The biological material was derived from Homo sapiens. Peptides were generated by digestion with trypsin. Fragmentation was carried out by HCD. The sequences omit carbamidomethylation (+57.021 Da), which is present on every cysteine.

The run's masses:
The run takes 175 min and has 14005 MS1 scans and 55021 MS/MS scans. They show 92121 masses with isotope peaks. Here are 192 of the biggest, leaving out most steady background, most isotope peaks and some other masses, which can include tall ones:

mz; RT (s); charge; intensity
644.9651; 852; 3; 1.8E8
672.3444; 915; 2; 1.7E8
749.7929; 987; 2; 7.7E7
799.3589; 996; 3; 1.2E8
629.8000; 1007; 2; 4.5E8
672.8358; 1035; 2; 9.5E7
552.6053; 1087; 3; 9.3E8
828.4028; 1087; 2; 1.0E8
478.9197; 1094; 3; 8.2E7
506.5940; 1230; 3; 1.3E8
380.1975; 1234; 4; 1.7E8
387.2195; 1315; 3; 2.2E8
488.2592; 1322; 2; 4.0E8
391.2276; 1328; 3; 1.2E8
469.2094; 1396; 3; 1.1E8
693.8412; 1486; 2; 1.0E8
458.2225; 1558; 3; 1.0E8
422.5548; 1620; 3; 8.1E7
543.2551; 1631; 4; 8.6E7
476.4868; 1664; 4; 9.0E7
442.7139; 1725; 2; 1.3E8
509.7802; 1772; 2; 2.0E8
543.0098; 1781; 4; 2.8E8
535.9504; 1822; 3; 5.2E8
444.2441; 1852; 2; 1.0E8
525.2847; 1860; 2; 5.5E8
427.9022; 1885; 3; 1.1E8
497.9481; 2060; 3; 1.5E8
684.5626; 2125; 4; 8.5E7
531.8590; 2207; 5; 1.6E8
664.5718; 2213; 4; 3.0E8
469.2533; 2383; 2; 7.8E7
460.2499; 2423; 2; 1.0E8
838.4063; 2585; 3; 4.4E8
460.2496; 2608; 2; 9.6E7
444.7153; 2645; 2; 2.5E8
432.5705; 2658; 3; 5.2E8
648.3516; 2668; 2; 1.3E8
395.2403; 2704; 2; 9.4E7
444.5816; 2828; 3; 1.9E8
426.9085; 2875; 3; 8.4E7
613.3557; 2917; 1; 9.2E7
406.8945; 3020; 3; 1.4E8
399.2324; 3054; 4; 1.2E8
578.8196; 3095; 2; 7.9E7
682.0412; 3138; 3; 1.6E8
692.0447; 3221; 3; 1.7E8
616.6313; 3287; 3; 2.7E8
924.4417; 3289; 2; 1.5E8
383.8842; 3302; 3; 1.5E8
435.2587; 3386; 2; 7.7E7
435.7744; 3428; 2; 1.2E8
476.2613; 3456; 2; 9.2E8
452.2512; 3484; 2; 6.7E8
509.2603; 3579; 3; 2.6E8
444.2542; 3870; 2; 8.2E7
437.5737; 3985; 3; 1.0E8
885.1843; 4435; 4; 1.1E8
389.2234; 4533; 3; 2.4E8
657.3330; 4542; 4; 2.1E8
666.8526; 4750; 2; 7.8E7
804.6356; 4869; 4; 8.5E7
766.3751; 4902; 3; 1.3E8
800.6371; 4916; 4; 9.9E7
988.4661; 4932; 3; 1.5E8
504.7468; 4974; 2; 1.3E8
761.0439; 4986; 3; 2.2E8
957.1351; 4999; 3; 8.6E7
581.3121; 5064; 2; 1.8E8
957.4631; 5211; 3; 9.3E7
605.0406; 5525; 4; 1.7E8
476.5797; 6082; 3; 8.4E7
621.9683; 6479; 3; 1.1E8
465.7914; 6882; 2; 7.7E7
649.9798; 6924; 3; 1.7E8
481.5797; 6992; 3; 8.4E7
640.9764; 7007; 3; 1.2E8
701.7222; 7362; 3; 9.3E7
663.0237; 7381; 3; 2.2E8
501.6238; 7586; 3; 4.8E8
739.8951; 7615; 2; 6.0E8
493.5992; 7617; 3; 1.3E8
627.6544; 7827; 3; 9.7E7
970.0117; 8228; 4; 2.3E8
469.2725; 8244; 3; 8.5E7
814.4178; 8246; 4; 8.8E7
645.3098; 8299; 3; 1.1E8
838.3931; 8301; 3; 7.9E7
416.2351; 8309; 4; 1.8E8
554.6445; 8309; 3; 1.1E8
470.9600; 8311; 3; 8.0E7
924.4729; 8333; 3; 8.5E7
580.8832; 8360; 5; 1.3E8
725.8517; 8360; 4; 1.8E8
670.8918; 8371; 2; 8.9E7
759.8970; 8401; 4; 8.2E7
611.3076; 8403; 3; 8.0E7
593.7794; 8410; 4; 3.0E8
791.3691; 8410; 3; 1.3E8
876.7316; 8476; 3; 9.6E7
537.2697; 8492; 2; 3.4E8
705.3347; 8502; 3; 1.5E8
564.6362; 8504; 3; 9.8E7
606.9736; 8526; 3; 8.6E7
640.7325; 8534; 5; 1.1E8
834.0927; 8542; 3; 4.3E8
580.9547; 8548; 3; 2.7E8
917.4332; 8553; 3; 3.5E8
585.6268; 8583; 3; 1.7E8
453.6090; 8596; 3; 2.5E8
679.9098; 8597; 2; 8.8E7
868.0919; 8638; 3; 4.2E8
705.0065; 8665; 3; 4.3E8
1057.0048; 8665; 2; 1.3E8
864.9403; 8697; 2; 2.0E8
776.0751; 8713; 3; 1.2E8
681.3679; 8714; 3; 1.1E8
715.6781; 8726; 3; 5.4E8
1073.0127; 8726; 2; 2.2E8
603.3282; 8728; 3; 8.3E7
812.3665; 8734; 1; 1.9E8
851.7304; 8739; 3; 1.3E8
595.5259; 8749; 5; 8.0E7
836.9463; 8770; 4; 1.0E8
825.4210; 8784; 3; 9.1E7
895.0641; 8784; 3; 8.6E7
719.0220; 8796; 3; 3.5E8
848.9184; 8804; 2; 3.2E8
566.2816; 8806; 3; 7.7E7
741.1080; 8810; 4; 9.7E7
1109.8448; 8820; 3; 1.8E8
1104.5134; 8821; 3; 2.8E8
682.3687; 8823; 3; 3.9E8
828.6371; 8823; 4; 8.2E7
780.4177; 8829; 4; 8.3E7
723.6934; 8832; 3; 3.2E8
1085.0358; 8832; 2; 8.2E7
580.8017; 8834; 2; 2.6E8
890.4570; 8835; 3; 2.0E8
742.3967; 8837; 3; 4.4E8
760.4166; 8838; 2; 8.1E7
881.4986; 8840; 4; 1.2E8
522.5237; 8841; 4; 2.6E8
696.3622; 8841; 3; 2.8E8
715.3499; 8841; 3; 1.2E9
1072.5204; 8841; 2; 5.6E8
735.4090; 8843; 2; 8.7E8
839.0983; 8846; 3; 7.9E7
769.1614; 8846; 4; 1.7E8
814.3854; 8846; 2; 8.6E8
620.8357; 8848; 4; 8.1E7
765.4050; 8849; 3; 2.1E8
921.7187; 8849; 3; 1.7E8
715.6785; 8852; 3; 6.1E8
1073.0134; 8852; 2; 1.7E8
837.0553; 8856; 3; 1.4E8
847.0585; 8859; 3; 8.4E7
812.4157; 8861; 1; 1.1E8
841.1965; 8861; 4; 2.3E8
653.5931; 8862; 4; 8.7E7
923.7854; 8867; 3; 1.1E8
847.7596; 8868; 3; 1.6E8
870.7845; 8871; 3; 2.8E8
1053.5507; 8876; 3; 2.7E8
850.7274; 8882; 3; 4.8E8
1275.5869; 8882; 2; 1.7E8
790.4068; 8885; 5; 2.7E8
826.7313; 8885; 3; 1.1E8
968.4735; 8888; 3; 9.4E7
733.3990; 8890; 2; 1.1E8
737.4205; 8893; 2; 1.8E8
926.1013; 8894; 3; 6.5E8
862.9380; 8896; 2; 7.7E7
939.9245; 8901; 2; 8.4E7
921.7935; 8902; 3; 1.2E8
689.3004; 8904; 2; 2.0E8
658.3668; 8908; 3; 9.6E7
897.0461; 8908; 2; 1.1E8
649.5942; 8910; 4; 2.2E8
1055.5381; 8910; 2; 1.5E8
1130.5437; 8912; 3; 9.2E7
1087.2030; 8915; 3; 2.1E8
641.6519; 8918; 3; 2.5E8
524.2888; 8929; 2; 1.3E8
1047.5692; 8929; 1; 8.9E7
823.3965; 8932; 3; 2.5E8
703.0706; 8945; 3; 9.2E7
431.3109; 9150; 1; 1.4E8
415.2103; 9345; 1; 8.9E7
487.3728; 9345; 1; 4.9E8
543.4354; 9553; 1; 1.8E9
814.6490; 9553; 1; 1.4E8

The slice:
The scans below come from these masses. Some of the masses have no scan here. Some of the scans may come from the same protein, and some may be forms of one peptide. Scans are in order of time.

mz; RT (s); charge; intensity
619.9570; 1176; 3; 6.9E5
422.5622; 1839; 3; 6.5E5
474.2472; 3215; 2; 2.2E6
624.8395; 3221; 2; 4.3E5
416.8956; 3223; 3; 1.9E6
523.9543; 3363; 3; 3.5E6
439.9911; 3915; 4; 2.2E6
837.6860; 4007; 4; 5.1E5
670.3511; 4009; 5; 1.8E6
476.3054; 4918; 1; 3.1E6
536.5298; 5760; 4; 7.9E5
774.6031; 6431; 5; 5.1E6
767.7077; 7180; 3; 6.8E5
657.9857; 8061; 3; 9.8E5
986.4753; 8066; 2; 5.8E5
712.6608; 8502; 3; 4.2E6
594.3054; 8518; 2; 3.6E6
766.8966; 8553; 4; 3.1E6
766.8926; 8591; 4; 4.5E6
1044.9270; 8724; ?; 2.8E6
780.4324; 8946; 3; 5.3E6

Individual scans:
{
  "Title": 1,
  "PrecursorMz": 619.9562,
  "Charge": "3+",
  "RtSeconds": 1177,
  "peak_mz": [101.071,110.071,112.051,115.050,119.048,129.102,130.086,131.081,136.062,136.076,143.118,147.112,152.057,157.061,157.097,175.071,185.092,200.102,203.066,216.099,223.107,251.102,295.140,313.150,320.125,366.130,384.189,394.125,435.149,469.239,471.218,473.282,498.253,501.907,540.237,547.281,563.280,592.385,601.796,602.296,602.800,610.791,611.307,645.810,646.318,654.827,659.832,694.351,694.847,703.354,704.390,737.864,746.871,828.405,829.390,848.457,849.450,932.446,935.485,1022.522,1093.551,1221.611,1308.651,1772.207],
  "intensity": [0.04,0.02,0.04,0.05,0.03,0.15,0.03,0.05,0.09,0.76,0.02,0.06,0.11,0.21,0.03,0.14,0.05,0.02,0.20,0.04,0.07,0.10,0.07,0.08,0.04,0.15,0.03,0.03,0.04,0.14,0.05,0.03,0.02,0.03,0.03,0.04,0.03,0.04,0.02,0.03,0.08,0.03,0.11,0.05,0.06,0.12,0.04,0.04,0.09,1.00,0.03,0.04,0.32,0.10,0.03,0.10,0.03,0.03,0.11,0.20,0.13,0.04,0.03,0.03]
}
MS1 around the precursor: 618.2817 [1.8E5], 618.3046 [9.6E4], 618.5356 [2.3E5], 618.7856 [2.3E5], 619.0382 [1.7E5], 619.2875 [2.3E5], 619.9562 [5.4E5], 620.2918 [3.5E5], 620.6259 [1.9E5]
Peptide: SDYSPSQASSGSSNTRVK, probability 99%
Annotation: [(101.071, "immonium Q"), (129.102, "y1-18"), (130.086, "y1-17"), (136.076, "immonium Y"), (147.112, "y1"), (157.097, "int SP-28"), (175.071, "a2"), (185.092, "int SP"), (200.102, "int QA"), (203.066, "b2"), (216.099, "int SQ"), (223.107, "int YS-28"), (251.102, "int YS"), (295.140, "int PSQ-18"), (313.150, "int PSQ"), (366.130, "b3"), (384.189, "int PSQA"), (435.149, "b4-18"), (471.218, "int PSQAS"), (547.281, "y11^2"), (602.800, "y12-17^2"), (611.307, "y12^2"), (646.318, "y13-17^2"), (654.827, "y13^2"), (694.351, "y14-18^2"), (694.847, "y14-17^2"), (703.354, "y14^2"), (737.864, "y15-18^2"), (746.871, "y15^2"), (828.405, "y16^2"), (848.457, "y8"), (935.485, "y9"), (1022.522, "y10"), (1093.551, "y11"), (1221.611, "y12"), (1308.651, "y13")]

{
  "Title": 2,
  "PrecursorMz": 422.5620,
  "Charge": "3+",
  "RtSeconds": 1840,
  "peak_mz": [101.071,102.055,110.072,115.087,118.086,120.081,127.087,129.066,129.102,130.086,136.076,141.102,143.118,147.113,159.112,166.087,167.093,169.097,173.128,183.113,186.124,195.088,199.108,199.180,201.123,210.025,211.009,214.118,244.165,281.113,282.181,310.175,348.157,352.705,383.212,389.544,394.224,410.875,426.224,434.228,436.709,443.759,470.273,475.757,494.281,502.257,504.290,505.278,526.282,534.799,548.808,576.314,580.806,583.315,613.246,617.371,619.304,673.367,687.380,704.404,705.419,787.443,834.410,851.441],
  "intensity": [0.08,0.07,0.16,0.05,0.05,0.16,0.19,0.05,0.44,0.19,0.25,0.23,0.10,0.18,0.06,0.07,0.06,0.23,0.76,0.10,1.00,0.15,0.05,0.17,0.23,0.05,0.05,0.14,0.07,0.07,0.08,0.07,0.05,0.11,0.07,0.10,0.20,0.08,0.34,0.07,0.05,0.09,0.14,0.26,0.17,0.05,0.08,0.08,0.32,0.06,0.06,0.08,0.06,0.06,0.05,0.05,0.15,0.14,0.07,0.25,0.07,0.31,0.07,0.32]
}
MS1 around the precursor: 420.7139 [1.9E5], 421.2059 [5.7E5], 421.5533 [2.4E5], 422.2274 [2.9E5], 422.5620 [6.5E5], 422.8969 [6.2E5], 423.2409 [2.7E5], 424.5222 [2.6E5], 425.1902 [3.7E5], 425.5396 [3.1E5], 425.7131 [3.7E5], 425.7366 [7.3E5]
Peptide: NVTVM[Oxidation]SLRSNK with an M+1 precursor, probability 99%
Annotation: [(129.102, "y1-18"), (130.086, "y1-17"), (147.113, "y1"), (166.087, "y3-17^2"), (186.124, "a2"), (214.118, "b2"), (348.157, "int TVM[Oxidation]"), (352.705, "y6^2"), (394.224, "y7-64^2"), (426.224, "y7^2"), (443.759, "y8-64^2"), (475.757, "y8^2"), (494.281, "y9-64^2"), (504.290, "y4"), (526.282, "y9^2"), (617.371, "y5"), (687.380, "y6-17"), (704.404, "y6"), (787.443, "y7-64"), (834.410, "y7-17"), (851.441, "y7")]

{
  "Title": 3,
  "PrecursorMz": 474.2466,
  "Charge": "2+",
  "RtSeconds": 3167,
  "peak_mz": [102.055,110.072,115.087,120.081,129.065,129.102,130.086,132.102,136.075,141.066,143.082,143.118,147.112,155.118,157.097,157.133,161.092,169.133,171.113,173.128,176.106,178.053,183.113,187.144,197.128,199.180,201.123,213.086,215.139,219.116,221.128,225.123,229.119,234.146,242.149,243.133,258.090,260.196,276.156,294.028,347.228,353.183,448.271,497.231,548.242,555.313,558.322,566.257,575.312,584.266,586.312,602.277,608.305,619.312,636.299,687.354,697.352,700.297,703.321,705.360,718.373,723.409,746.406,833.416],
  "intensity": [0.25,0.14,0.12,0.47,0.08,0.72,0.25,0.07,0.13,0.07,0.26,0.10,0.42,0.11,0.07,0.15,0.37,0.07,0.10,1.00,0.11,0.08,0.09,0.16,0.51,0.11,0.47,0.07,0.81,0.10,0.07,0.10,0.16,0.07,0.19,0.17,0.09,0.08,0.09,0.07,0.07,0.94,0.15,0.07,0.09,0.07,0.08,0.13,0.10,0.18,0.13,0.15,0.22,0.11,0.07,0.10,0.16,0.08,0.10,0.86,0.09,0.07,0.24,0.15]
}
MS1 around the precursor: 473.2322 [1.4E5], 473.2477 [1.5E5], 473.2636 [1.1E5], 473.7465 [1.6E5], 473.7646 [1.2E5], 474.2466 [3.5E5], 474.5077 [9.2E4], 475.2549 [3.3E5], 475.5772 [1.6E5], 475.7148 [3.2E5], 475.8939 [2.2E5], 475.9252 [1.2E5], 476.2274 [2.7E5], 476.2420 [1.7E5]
Peptide: ELPCTSLK, probability 99%
Annotation: [(102.055, "a1"), (129.102, "y1-18"), (130.086, "y1-17"), (147.112, "y1"), (215.139, "a2"), (225.123, "b2-18"), (243.133, "b2"), (260.196, "y2"), (347.228, "y3"), (353.183, "y6^2"), (448.271, "y4"), (608.305, "y5"), (687.354, "y6-18"), (705.360, "y6")]

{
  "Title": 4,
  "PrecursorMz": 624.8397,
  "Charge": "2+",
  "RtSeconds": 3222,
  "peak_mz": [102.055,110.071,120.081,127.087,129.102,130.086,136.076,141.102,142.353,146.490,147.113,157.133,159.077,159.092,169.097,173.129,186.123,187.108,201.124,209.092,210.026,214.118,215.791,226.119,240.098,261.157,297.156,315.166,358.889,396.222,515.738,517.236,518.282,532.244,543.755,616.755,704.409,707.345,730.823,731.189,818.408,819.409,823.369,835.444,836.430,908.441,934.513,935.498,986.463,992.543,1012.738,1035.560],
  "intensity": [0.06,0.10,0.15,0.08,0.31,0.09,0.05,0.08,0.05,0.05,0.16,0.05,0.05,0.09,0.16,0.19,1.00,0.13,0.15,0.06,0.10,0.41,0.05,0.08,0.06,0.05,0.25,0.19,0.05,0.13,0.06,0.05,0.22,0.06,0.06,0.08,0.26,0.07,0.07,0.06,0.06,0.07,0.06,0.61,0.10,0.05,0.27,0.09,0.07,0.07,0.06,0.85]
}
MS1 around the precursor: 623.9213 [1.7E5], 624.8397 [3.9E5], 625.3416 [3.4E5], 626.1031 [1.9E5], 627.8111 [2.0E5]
Peptide: NVTVMSLRSNK, probability 99%
Annotation: [(129.102, "y1-18"), (130.086, "y1-17"), (147.113, "y1"), (173.129, "int VT-28"), (186.123, "a2"), (201.124, "int VT"), (214.118, "b2"), (261.157, "y2"), (297.156, "b3-18"), (315.166, "b3"), (396.222, "b4-18"), (518.282, "y9^2"), (704.409, "y6"), (835.444, "y7"), (934.513, "y8"), (1035.560, "y9")]

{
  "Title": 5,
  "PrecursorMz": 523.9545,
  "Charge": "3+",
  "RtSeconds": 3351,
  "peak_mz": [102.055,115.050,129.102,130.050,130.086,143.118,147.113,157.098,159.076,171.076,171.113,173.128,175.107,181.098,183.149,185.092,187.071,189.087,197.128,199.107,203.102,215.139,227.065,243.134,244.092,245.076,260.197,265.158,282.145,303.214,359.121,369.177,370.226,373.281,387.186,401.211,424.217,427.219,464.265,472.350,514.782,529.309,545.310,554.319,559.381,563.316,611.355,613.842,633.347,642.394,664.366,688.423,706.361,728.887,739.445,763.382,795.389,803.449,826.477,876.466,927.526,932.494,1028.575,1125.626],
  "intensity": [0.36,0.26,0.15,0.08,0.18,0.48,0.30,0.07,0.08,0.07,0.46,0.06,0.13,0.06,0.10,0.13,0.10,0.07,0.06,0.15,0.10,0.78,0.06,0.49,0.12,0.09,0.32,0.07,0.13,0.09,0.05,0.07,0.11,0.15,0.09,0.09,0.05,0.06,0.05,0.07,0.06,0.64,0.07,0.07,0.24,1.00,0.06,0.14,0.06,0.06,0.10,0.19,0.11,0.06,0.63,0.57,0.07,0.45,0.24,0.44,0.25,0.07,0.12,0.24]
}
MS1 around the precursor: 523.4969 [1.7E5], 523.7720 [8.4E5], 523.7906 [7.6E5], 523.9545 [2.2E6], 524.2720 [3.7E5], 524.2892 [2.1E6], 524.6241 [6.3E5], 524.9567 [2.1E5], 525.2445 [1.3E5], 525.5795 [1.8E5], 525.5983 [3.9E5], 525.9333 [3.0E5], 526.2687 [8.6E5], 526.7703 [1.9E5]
Peptide: LETTPTTSPLPERK, probability 99%
Annotation: [(102.055, "immonium E"), (129.102, "y1-18"), (130.086, "y1-17"), (147.113, "y1"), (157.098, "int SP-28"), (171.076, "int TS-18"), (171.113, "int TP-28"), (175.107, "int TT-28"), (181.098, "int TP-18"), (185.092, "int SP"), (189.087, "int TS"), (199.107, "int TP"), (203.102, "int TT"), (215.139, "a2"), (243.134, "b2"), (265.158, "y4^2"), (303.214, "y2"), (370.226, "y6^2"), (387.186, "int PTTS"), (427.219, "b4-18"), (464.265, "y8^2"), (529.309, "y4"), (563.316, "y10^2"), (613.842, "y11^2"), (642.394, "y5"), (664.366, "y12^2"), (728.887, "y13^2"), (739.445, "y6"), (826.477, "y7"), (927.526, "y8"), (1028.575, "y9"), (1125.626, "y10")]

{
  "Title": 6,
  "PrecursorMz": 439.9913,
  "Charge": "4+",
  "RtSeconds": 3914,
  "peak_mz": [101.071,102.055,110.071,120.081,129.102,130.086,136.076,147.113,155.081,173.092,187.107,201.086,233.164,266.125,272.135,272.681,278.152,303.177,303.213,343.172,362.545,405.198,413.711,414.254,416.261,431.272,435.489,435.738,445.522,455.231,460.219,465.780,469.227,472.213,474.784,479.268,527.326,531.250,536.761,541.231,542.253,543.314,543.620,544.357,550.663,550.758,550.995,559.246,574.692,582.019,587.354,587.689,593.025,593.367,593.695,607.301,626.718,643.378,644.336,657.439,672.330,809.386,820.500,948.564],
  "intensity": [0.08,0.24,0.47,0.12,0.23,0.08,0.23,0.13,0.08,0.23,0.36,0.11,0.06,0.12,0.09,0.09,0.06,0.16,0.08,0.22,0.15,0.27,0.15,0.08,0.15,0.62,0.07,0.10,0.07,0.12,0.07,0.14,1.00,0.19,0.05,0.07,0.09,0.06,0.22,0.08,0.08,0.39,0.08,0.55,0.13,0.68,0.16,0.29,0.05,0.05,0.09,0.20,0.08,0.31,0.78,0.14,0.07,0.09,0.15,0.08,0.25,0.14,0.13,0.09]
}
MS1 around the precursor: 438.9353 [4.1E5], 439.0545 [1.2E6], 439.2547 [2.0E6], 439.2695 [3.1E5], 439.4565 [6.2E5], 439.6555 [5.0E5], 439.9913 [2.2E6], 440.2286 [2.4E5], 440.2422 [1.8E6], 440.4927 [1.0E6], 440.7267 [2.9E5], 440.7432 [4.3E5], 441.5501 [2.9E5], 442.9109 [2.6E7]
Peptide: RDAESIHQYLLQRK, probability 99%
Annotation: [(101.071, "immonium Q"), (102.055, "immonium E"), (110.071, "immonium H"), (129.102, "y1-18"), (130.086, "y1-17"), (136.076, "immonium Y"), (147.113, "y1"), (173.092, "int AE-28"), (201.086, "int AE"), (266.125, "int HQ"), (272.135, "b2"), (272.681, "y4^2"), (303.213, "y2"), (343.172, "b3"), (362.545, "y8^3"), (405.198, "b7^2"), (431.272, "y3"), (435.489, "prec-18^4"), (435.738, "prec-17^4"), (460.219, "b8-18^2"), (469.227, "b8^2"), (472.213, "b4"), (474.784, "y7^2"), (527.326, "y4-17"), (531.250, "a5"), (541.231, "b5-18"), (543.314, "y8^2"), (544.357, "y4"), (550.758, "b9^2"), (559.246, "b5"), (607.301, "b10^2"), (644.336, "a6"), (657.439, "y5"), (672.330, "b6"), (809.386, "b7"), (820.500, "y6"), (948.564, "y7")]

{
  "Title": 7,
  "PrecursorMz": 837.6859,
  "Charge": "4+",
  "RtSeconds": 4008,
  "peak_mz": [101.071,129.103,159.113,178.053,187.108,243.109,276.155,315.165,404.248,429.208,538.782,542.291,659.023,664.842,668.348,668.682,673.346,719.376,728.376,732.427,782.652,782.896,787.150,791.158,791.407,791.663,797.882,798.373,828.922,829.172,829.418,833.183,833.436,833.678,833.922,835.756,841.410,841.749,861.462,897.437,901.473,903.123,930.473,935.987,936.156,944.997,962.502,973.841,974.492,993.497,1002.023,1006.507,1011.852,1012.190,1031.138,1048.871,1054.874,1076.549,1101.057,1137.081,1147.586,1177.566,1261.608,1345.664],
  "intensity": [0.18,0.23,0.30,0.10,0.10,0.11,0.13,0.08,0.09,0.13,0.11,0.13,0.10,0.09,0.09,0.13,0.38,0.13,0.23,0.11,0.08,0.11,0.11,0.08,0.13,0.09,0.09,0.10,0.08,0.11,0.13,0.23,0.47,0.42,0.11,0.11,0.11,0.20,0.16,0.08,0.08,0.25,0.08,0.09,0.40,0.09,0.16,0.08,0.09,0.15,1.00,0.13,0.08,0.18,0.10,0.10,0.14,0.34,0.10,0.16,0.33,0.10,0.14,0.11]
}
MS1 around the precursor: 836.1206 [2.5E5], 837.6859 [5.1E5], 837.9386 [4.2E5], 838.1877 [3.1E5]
Peptide: SVQNLVGKPSHGVRVENSNPTANTEQTVKEK, probability 99%
Annotation: [(101.071, "immonium Q"), (129.103, "y1-18"), (159.113, "a2"), (187.108, "b2"), (243.109, "int QN"), (276.155, "y2"), (315.165, "b3"), (404.248, "y3"), (429.208, "b4"), (538.782, "y9^2"), (542.291, "b5"), (664.842, "y12-17^2"), (668.348, "b19^3"), (668.682, "b19^3 iso1"), (673.346, "y12^2"), (732.427, "y6"), (791.158, "y29^4"), (791.407, "y29^4 iso1"), (791.663, "y29^4 iso2"), (833.183, "prec-18^4"), (833.436, "prec-17^4"), (841.410, "y23^3"), (841.749, "y23^3 iso1"), (861.462, "y7"), (901.473, "b17^2"), (903.123, "y25^3"), (935.987, "b18-18^2"), (936.156, "y26^3"), (944.997, "b18^2"), (962.502, "y8"), (973.841, "y27^3"), (993.497, "b19-17^2"), (1002.023, "b19^2"), (1011.852, "y28^3"), (1012.190, "y28^3 iso1"), (1076.549, "y9"), (1101.057, "b21^2"), (1147.586, "y10"), (1261.608, "y23^2"), (1345.664, "y25-17^2")]

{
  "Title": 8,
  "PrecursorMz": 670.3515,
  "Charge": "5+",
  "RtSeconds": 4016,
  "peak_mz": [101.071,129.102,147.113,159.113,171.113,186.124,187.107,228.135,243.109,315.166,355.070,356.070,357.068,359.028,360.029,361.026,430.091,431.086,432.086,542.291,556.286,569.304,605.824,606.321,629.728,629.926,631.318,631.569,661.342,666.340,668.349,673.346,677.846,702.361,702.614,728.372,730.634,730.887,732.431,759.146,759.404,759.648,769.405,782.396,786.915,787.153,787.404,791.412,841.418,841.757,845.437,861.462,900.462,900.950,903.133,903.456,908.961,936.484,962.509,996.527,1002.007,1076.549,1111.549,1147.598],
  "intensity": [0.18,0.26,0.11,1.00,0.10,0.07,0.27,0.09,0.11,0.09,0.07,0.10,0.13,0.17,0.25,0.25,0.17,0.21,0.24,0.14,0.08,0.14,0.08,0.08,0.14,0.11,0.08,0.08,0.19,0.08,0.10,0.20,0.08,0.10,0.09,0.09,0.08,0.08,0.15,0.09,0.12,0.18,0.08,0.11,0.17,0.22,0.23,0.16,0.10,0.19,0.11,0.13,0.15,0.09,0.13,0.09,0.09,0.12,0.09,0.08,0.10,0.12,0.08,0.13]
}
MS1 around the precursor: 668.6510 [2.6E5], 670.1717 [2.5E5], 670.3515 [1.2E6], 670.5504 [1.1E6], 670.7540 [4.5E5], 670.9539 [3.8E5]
The same neutral mass as scan 7, in a different charge state and at about the same time. Shared peaks include scan 7's y6, y7, y8, y9, y10, y12^2, y23^3 and y25^3.
Peptide: SVQNLVGKPSHGVRVENSNPTANTEQTVKEK, probability 90%
Annotation: [(101.071, "immonium Q"), (129.102, "y1-18"), (147.113, "y1"), (159.113, "a2"), (187.107, "b2"), (315.166, "b3"), (542.291, "b5"), (668.349, "b19^3"), (673.346, "y12^2"), (732.431, "y6"), (841.418, "y23^3"), (841.757, "y23^3 iso1"), (861.462, "y7"), (903.133, "y25^3"), (936.484, "b18-17^2"), (962.509, "y8"), (1002.007, "b19^2"), (1076.549, "y9"), (1147.598, "y10")]

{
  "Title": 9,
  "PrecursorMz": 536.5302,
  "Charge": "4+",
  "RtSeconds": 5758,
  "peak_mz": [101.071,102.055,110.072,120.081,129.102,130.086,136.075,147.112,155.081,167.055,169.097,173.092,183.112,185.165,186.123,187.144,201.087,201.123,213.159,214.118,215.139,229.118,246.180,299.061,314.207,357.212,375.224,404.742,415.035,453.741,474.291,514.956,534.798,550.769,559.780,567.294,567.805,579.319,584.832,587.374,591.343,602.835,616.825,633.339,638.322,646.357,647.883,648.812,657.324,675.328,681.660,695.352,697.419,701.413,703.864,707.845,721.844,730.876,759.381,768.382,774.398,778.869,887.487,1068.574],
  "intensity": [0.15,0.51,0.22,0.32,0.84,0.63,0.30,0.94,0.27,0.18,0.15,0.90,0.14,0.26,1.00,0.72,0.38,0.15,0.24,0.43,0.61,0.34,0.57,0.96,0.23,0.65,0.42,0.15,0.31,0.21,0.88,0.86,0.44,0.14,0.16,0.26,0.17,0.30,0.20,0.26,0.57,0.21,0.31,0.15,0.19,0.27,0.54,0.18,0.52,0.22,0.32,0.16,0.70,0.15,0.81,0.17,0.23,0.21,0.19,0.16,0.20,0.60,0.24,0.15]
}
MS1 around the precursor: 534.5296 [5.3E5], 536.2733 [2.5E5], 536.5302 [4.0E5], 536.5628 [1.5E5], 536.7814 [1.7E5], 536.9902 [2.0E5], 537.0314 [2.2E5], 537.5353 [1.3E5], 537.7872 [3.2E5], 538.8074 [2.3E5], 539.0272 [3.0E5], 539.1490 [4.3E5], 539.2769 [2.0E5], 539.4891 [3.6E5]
Peptide: NVIDRKPYPDDENLVEVK, probability 90%
Annotation: [(102.055, "immonium E"), (129.102, "y1-18"), (130.086, "y1-17"), (136.075, "immonium Y"), (147.112, "y1"), (186.123, "a2"), (214.118, "b2"), (246.180, "y2"), (357.212, "y3-18"), (375.224, "y3"), (474.291, "y4"), (587.374, "y5"), (648.812, "b11-17^2"), (657.324, "b11^2"), (701.413, "y6"), (721.844, "b12^2"), (778.869, "b13^2")]

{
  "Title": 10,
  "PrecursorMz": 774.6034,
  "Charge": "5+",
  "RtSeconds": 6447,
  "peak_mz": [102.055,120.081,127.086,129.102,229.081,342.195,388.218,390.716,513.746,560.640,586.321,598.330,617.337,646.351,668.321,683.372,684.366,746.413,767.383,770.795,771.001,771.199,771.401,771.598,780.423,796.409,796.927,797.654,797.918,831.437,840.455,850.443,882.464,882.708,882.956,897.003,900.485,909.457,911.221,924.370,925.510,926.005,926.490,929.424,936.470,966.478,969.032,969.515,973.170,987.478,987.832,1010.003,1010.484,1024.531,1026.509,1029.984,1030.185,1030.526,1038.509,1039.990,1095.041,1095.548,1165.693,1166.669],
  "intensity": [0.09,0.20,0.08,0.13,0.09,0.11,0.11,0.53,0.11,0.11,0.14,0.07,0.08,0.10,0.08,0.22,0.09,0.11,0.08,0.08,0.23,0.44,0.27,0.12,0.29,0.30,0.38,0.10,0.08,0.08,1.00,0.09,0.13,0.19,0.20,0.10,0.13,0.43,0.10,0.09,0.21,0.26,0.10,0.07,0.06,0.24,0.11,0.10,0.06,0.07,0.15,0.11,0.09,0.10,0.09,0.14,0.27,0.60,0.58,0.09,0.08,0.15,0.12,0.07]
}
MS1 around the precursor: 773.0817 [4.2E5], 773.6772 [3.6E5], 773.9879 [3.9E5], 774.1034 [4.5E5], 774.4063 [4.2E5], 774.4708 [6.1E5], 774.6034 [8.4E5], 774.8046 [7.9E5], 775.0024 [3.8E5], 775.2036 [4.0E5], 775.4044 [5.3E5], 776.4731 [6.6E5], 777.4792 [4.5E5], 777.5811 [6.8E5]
Peptide: no confident match

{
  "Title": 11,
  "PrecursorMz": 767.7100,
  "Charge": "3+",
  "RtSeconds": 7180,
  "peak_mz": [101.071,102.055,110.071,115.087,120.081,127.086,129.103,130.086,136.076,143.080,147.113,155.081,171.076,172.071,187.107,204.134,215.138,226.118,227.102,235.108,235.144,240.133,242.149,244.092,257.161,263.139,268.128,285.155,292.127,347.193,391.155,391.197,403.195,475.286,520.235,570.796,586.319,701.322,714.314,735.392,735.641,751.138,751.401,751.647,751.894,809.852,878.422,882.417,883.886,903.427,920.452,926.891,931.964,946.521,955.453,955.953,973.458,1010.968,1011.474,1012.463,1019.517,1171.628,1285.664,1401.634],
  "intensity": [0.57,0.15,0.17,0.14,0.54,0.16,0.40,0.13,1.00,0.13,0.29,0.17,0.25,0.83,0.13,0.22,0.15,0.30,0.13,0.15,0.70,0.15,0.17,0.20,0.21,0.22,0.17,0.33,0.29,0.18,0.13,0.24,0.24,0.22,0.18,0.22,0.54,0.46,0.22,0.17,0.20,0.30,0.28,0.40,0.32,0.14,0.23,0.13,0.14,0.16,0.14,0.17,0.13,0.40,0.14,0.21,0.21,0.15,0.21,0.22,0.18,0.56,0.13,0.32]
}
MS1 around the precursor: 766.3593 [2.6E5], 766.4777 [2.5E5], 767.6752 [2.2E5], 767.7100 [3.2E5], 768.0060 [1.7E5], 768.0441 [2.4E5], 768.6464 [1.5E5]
Peptide: VYQFDQSFNPQGSVEVKAEK with an M+1 precursor, probability 80%
Annotation: [(101.071, "immonium Q"), (102.055, "immonium E"), (120.081, "immonium F"), (129.103, "y1-18"), (130.086, "y1-17"), (136.076, "immonium Y"), (147.113, "y1"), (235.144, "a2"), (263.139, "b2"), (347.193, "y3"), (391.197, "b3"), (475.286, "y4"), (586.319, "y11^2"), (946.521, "y9"), (1171.628, "y11"), (1285.664, "y12")]

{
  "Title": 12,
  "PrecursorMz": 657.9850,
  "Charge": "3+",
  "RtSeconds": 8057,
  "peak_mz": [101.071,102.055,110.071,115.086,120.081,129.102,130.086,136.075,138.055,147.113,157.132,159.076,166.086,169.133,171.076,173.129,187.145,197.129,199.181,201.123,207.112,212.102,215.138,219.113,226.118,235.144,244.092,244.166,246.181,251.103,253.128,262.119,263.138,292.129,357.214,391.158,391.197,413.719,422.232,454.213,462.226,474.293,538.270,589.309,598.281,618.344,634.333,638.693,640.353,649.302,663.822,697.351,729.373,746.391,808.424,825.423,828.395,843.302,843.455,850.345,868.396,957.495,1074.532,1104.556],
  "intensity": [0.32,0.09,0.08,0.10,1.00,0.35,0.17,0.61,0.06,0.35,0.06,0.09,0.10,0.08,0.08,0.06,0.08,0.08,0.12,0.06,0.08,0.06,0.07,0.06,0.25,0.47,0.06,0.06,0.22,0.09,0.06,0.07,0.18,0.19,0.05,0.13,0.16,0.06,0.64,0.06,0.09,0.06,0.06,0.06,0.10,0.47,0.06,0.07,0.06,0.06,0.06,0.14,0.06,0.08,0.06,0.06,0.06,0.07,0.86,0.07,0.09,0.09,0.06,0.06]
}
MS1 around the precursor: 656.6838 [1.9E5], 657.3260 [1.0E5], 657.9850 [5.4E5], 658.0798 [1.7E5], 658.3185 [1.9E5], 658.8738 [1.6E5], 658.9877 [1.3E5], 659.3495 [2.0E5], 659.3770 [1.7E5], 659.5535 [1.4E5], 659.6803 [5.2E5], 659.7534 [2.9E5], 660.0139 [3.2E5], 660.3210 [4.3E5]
Peptide: VYQFDQSFNPQGSVEVK, probability 99%
Annotation: [(101.071, "immonium Q"), (102.055, "immonium E"), (120.081, "immonium F"), (129.102, "y1-18"), (130.086, "y1-17"), (136.075, "immonium Y"), (147.113, "y1"), (212.102, "int NP"), (226.118, "int PQ"), (235.144, "a2"), (244.092, "int DQ"), (246.181, "y2"), (262.119, "int FN"), (263.138, "b2"), (292.129, "int YQ"), (357.214, "y3-18"), (391.158, "int QFD"), (391.197, "b3"), (413.719, "y8-17^2"), (422.232, "y8^2"), (474.293, "y4"), (538.270, "b4"), (598.281, "int PQGSVE"), (618.344, "y6"), (729.373, "y7-17"), (843.455, "y8"), (957.495, "y9"), (1104.556, "y10")]

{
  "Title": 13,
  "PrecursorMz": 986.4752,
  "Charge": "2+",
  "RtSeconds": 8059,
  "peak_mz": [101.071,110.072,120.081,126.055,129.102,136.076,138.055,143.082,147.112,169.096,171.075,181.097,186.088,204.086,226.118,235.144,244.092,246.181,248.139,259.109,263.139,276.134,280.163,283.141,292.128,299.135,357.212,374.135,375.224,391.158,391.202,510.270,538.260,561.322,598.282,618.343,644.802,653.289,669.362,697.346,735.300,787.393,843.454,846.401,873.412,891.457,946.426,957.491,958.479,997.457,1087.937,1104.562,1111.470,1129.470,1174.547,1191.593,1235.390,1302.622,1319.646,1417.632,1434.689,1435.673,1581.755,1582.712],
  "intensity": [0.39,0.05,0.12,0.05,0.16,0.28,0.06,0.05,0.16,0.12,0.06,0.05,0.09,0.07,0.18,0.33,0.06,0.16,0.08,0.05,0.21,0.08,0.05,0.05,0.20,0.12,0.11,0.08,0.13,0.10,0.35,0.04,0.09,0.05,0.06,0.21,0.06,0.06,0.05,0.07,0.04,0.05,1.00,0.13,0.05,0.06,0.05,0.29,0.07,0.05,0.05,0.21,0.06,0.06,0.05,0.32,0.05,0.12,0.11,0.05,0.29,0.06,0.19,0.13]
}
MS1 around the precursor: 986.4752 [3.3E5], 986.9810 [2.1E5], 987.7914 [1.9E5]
The same neutral mass as scan 12, at another charge and at about the same time. Shared peaks include that scan's b3, b4, y1, y2, y6, y8, y9 and y10.
Peptide: VYQFDQSFNPQGSVEVK, probability 99%
Annotation: [(101.071, "immonium Q"), (120.081, "immonium F"), (129.102, "y1-18"), (136.076, "immonium Y"), (147.112, "y1"), (186.088, "int QG"), (226.118, "int PQ"), (235.144, "a2"), (244.092, "int DQ"), (246.181, "y2"), (248.139, "int QF-28"), (263.139, "b2"), (276.134, "int QF"), (283.141, "int PQG"), (292.128, "int YQ"), (357.212, "y3-18"), (375.224, "y3"), (391.158, "int QFD"), (391.202, "b3"), (510.270, "a4"), (538.260, "b4"), (561.322, "y5"), (598.282, "int PQGSVE"), (618.343, "y6"), (653.289, "b5"), (843.454, "y8"), (846.401, "y15-18^2"), (957.491, "y9"), (1104.562, "y10"), (1111.470, "b9-18"), (1191.593, "y11"), (1302.622, "y12-17"), (1319.646, "y12"), (1417.632, "y13-17"), (1434.689, "y13"), (1581.755, "y14")]

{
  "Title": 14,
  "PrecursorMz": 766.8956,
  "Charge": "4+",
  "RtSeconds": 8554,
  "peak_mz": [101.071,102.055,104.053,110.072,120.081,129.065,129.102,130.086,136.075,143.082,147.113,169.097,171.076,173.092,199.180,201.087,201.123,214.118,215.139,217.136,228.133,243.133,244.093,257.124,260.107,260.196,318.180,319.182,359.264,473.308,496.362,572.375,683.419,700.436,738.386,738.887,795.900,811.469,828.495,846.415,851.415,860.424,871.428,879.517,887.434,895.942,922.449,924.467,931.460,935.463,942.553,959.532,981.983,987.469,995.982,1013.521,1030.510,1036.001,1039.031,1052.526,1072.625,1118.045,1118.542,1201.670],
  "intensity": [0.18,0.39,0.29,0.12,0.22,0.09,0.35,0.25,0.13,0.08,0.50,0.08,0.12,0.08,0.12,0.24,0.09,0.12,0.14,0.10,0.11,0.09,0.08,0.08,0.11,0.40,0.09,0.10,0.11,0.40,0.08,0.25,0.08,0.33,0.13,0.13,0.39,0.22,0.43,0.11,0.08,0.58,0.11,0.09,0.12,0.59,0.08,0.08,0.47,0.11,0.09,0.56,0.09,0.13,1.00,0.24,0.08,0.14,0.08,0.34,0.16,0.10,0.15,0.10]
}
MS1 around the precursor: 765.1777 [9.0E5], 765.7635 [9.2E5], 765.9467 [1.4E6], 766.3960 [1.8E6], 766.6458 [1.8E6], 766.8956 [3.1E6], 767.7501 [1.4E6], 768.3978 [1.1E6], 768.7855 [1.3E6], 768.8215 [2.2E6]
Peptide: AGPGVVRKNPGVGNGDDEAAELMQQVNVLK with an M+2 precursor, probability 99%
Annotation: [(101.071, "a2"), (102.055, "immonium E"), (104.053, "immonium M"), (129.065, "b2"), (129.102, "y1-18"), (130.086, "y1-17"), (143.082, "int AA"), (147.113, "y1"), (173.092, "int EA-28"), (201.087, "int EA"), (214.118, "int VN"), (215.139, "int EL-28"), (228.133, "int QV"), (243.133, "int EL"), (257.124, "int QQ"), (260.107, "int MQ"), (260.196, "y2"), (359.264, "y3"), (473.308, "y4"), (572.375, "y5"), (700.436, "y6"), (738.386, "b16^2"), (738.887, "b16^2 iso1"), (795.900, "b17^2"), (811.469, "y7-17"), (828.495, "y7"), (851.415, "b18-18^2"), (860.424, "b18^2"), (871.428, "y16-18^2"), (879.517, "b9"), (887.434, "b19-17^2"), (895.942, "b19^2"), (922.449, "b20-18^2"), (931.460, "b20^2"), (959.532, "y8"), (987.469, "b21-17^2"), (995.982, "b21^2"), (1052.526, "b22^2"), (1072.625, "y9"), (1118.045, "b23^2"), (1118.542, "b23^2 iso1"), (1201.670, "y10")]

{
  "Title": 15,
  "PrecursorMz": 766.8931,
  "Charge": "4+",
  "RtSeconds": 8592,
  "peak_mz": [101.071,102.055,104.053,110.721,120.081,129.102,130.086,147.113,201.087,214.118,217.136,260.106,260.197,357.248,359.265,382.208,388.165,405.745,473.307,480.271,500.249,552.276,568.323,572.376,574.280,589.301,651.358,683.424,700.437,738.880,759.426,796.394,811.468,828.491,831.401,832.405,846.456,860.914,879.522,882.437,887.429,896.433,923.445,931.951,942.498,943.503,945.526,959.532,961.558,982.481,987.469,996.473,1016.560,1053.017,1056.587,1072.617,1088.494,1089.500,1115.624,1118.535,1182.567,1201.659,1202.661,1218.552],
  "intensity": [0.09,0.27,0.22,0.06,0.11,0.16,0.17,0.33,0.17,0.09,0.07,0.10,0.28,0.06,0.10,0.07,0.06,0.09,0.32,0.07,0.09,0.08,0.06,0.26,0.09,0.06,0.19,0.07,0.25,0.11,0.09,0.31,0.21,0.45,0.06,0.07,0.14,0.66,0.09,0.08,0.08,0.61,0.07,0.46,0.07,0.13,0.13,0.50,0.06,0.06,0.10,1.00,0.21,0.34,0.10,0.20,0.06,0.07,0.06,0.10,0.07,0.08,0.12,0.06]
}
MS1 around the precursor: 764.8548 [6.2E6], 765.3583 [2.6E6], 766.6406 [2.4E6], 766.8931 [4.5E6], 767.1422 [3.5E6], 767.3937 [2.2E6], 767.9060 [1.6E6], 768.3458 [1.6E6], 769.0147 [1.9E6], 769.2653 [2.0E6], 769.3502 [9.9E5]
Peptide: AGPGVVRKNPGVGN[Deamidated]GDDEAAELMQQVNVLK with an M+1 precursor, probability 90%
Annotation: [(101.071, "a2"), (102.055, "immonium E"), (104.053, "immonium M"), (129.102, "y1-18"), (130.086, "y1-17"), (147.113, "y1"), (201.087, "int EA"), (214.118, "int VN"), (260.106, "int MQ"), (260.197, "y2"), (359.265, "y3"), (382.208, "b5"), (388.165, "int MQQ"), (473.307, "y4"), (480.271, "y8^2"), (572.376, "y5"), (574.280, "b18^3"), (700.437, "y6"), (738.880, "b16^2"), (796.394, "b17^2"), (811.468, "y7-17"), (828.491, "y7"), (831.401, "b25^3"), (860.914, "b18^2"), (879.522, "b9"), (887.429, "b19-18^2"), (896.433, "b19^2"), (923.445, "b20-17^2"), (931.951, "b20^2"), (942.498, "y8-17"), (943.503, "y8-17 iso1"), (959.532, "y8"), (987.469, "b21-18^2"), (996.473, "b21^2"), (1016.560, "b11-17"), (1053.017, "b22^2"), (1072.617, "y9"), (1115.624, "b12-17"), (1118.535, "b23^2"), (1182.567, "b24^2"), (1201.659, "y10"), (1202.661, "y10 iso1")]

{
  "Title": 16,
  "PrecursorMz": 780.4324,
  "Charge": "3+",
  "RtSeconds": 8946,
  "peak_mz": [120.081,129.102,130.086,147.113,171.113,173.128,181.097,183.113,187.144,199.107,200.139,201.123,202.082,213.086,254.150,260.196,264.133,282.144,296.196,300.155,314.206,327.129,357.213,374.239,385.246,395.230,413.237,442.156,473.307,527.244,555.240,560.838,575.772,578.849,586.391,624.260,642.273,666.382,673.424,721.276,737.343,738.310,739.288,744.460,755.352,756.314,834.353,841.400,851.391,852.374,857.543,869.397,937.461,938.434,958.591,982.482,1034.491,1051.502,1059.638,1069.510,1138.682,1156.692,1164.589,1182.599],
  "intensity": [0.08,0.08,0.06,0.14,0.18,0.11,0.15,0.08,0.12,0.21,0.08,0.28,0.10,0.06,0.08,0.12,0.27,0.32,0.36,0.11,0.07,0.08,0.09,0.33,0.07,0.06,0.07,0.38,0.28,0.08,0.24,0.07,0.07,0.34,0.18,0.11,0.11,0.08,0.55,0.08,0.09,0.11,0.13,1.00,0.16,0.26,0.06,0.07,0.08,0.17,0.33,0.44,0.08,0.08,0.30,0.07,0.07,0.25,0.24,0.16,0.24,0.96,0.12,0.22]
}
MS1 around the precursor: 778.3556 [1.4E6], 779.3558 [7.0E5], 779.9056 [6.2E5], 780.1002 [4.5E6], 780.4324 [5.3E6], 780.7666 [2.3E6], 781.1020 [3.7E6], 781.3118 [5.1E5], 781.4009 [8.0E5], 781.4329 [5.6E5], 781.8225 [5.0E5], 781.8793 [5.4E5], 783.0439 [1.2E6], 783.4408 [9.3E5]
Peptide: LSIPDNDLSNLPTTIASLVNLK with an M+1 precursor, probability 99%
Annotation: [(129.102, "y1-18"), (130.086, "y1-17"), (147.113, "y1"), (171.113, "int PT-28"), (173.128, "a2"), (181.097, "int PT-18"), (183.113, "b2-18"), (199.107, "int PT"), (201.123, "b2"), (202.082, "int SN"), (213.086, "int PD"), (260.196, "y2"), (282.144, "int PTT-18"), (296.196, "b3-18"), (300.155, "int PTT"), (314.206, "b3"), (327.129, "int PDN"), (357.213, "y3-17"), (374.239, "y3"), (385.246, "int IASL"), (413.237, "int LPTT"), (442.156, "int PDND"), (473.307, "y4"), (555.240, "int PDNDL"), (578.849, "y11^2"), (586.391, "y5"), (642.273, "int PDNDLS"), (673.424, "y6"), (737.343, "b7-18"), (744.460, "y7"), (755.352, "b7"), (857.543, "y8"), (937.461, "b9-18"), (958.591, "y9"), (1051.502, "b10-18"), (1059.638, "y10"), (1069.510, "b10"), (1138.682, "y11-18"), (1156.692, "y11"), (1164.589, "b11-18"), (1182.599, "b11")]

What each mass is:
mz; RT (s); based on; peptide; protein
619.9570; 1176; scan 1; SDYSPSQASSGSSNTRVK; LRRC7
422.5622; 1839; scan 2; NVTVM[Oxidation]SLRSNK with an M+1 precursor; LRRC7
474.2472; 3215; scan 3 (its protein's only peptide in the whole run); ELPCTSLK; NFX1 (rests on one peptide)
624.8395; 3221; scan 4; NVTVMSLRSNK; LRRC7
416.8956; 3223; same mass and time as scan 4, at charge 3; NVTVMSLRSNK; LRRC7
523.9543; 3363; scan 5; LETTPTTSPLPERK; LRRC7
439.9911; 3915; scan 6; RDAESIHQYLLQRK; NPEPPS
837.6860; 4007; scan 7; SVQNLVGKPSHGVRVENSNPTANTEQTVKEK; LRRC7
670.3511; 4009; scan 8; SVQNLVGKPSHGVRVENSNPTANTEQTVKEK; LRRC7
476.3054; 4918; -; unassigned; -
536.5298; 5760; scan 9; NVIDRKPYPDDENLVEVK; NPEPPS (or a close relative)
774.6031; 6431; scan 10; unassigned; -
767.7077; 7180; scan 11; VYQFDQSFNPQGSVEVKAEK with an M+1 precursor (uncertain); LRRC7, if the peptide is right
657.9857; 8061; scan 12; VYQFDQSFNPQGSVEVK; LRRC7
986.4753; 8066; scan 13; VYQFDQSFNPQGSVEVK; LRRC7
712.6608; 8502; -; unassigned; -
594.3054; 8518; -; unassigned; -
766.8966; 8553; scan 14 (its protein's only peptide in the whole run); AGPGVVRKNPGVGNGDDEAAELMQQVNVLK with an M+2 precursor; MAPRE1 (rests on one peptide)
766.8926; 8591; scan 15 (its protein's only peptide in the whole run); AGPGVVRKNPGVGN[Deamidated]GDDEAAELMQQVNVLK with an M+1 precursor; MAPRE1 (rests on one peptide)
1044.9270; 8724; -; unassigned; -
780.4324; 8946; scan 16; LSIPDNDLSNLPTTIASLVNLK with an M+1 precursor; LRRC7

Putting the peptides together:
- Scans 1, 2, 4, 5, 7, 8, 12, 13 and 16: 6 peptides of Leucine-rich repeat-containing protein 7 (LRRC7, Q96NW7). These scans cover residues 74-95, 346-356, 582-612, 688-705, 862-875 and 1027-1043 of its 1537 residues. Scan 11 may belong here too.
- Scans 6 and 9: 2 peptides of Puromycin-sensitive aminopeptidase (NPEPPS, P55786). These scans cover residues 217-234 and 900-913 of its 919 residues. 1 of the peptides could also come from a close relative.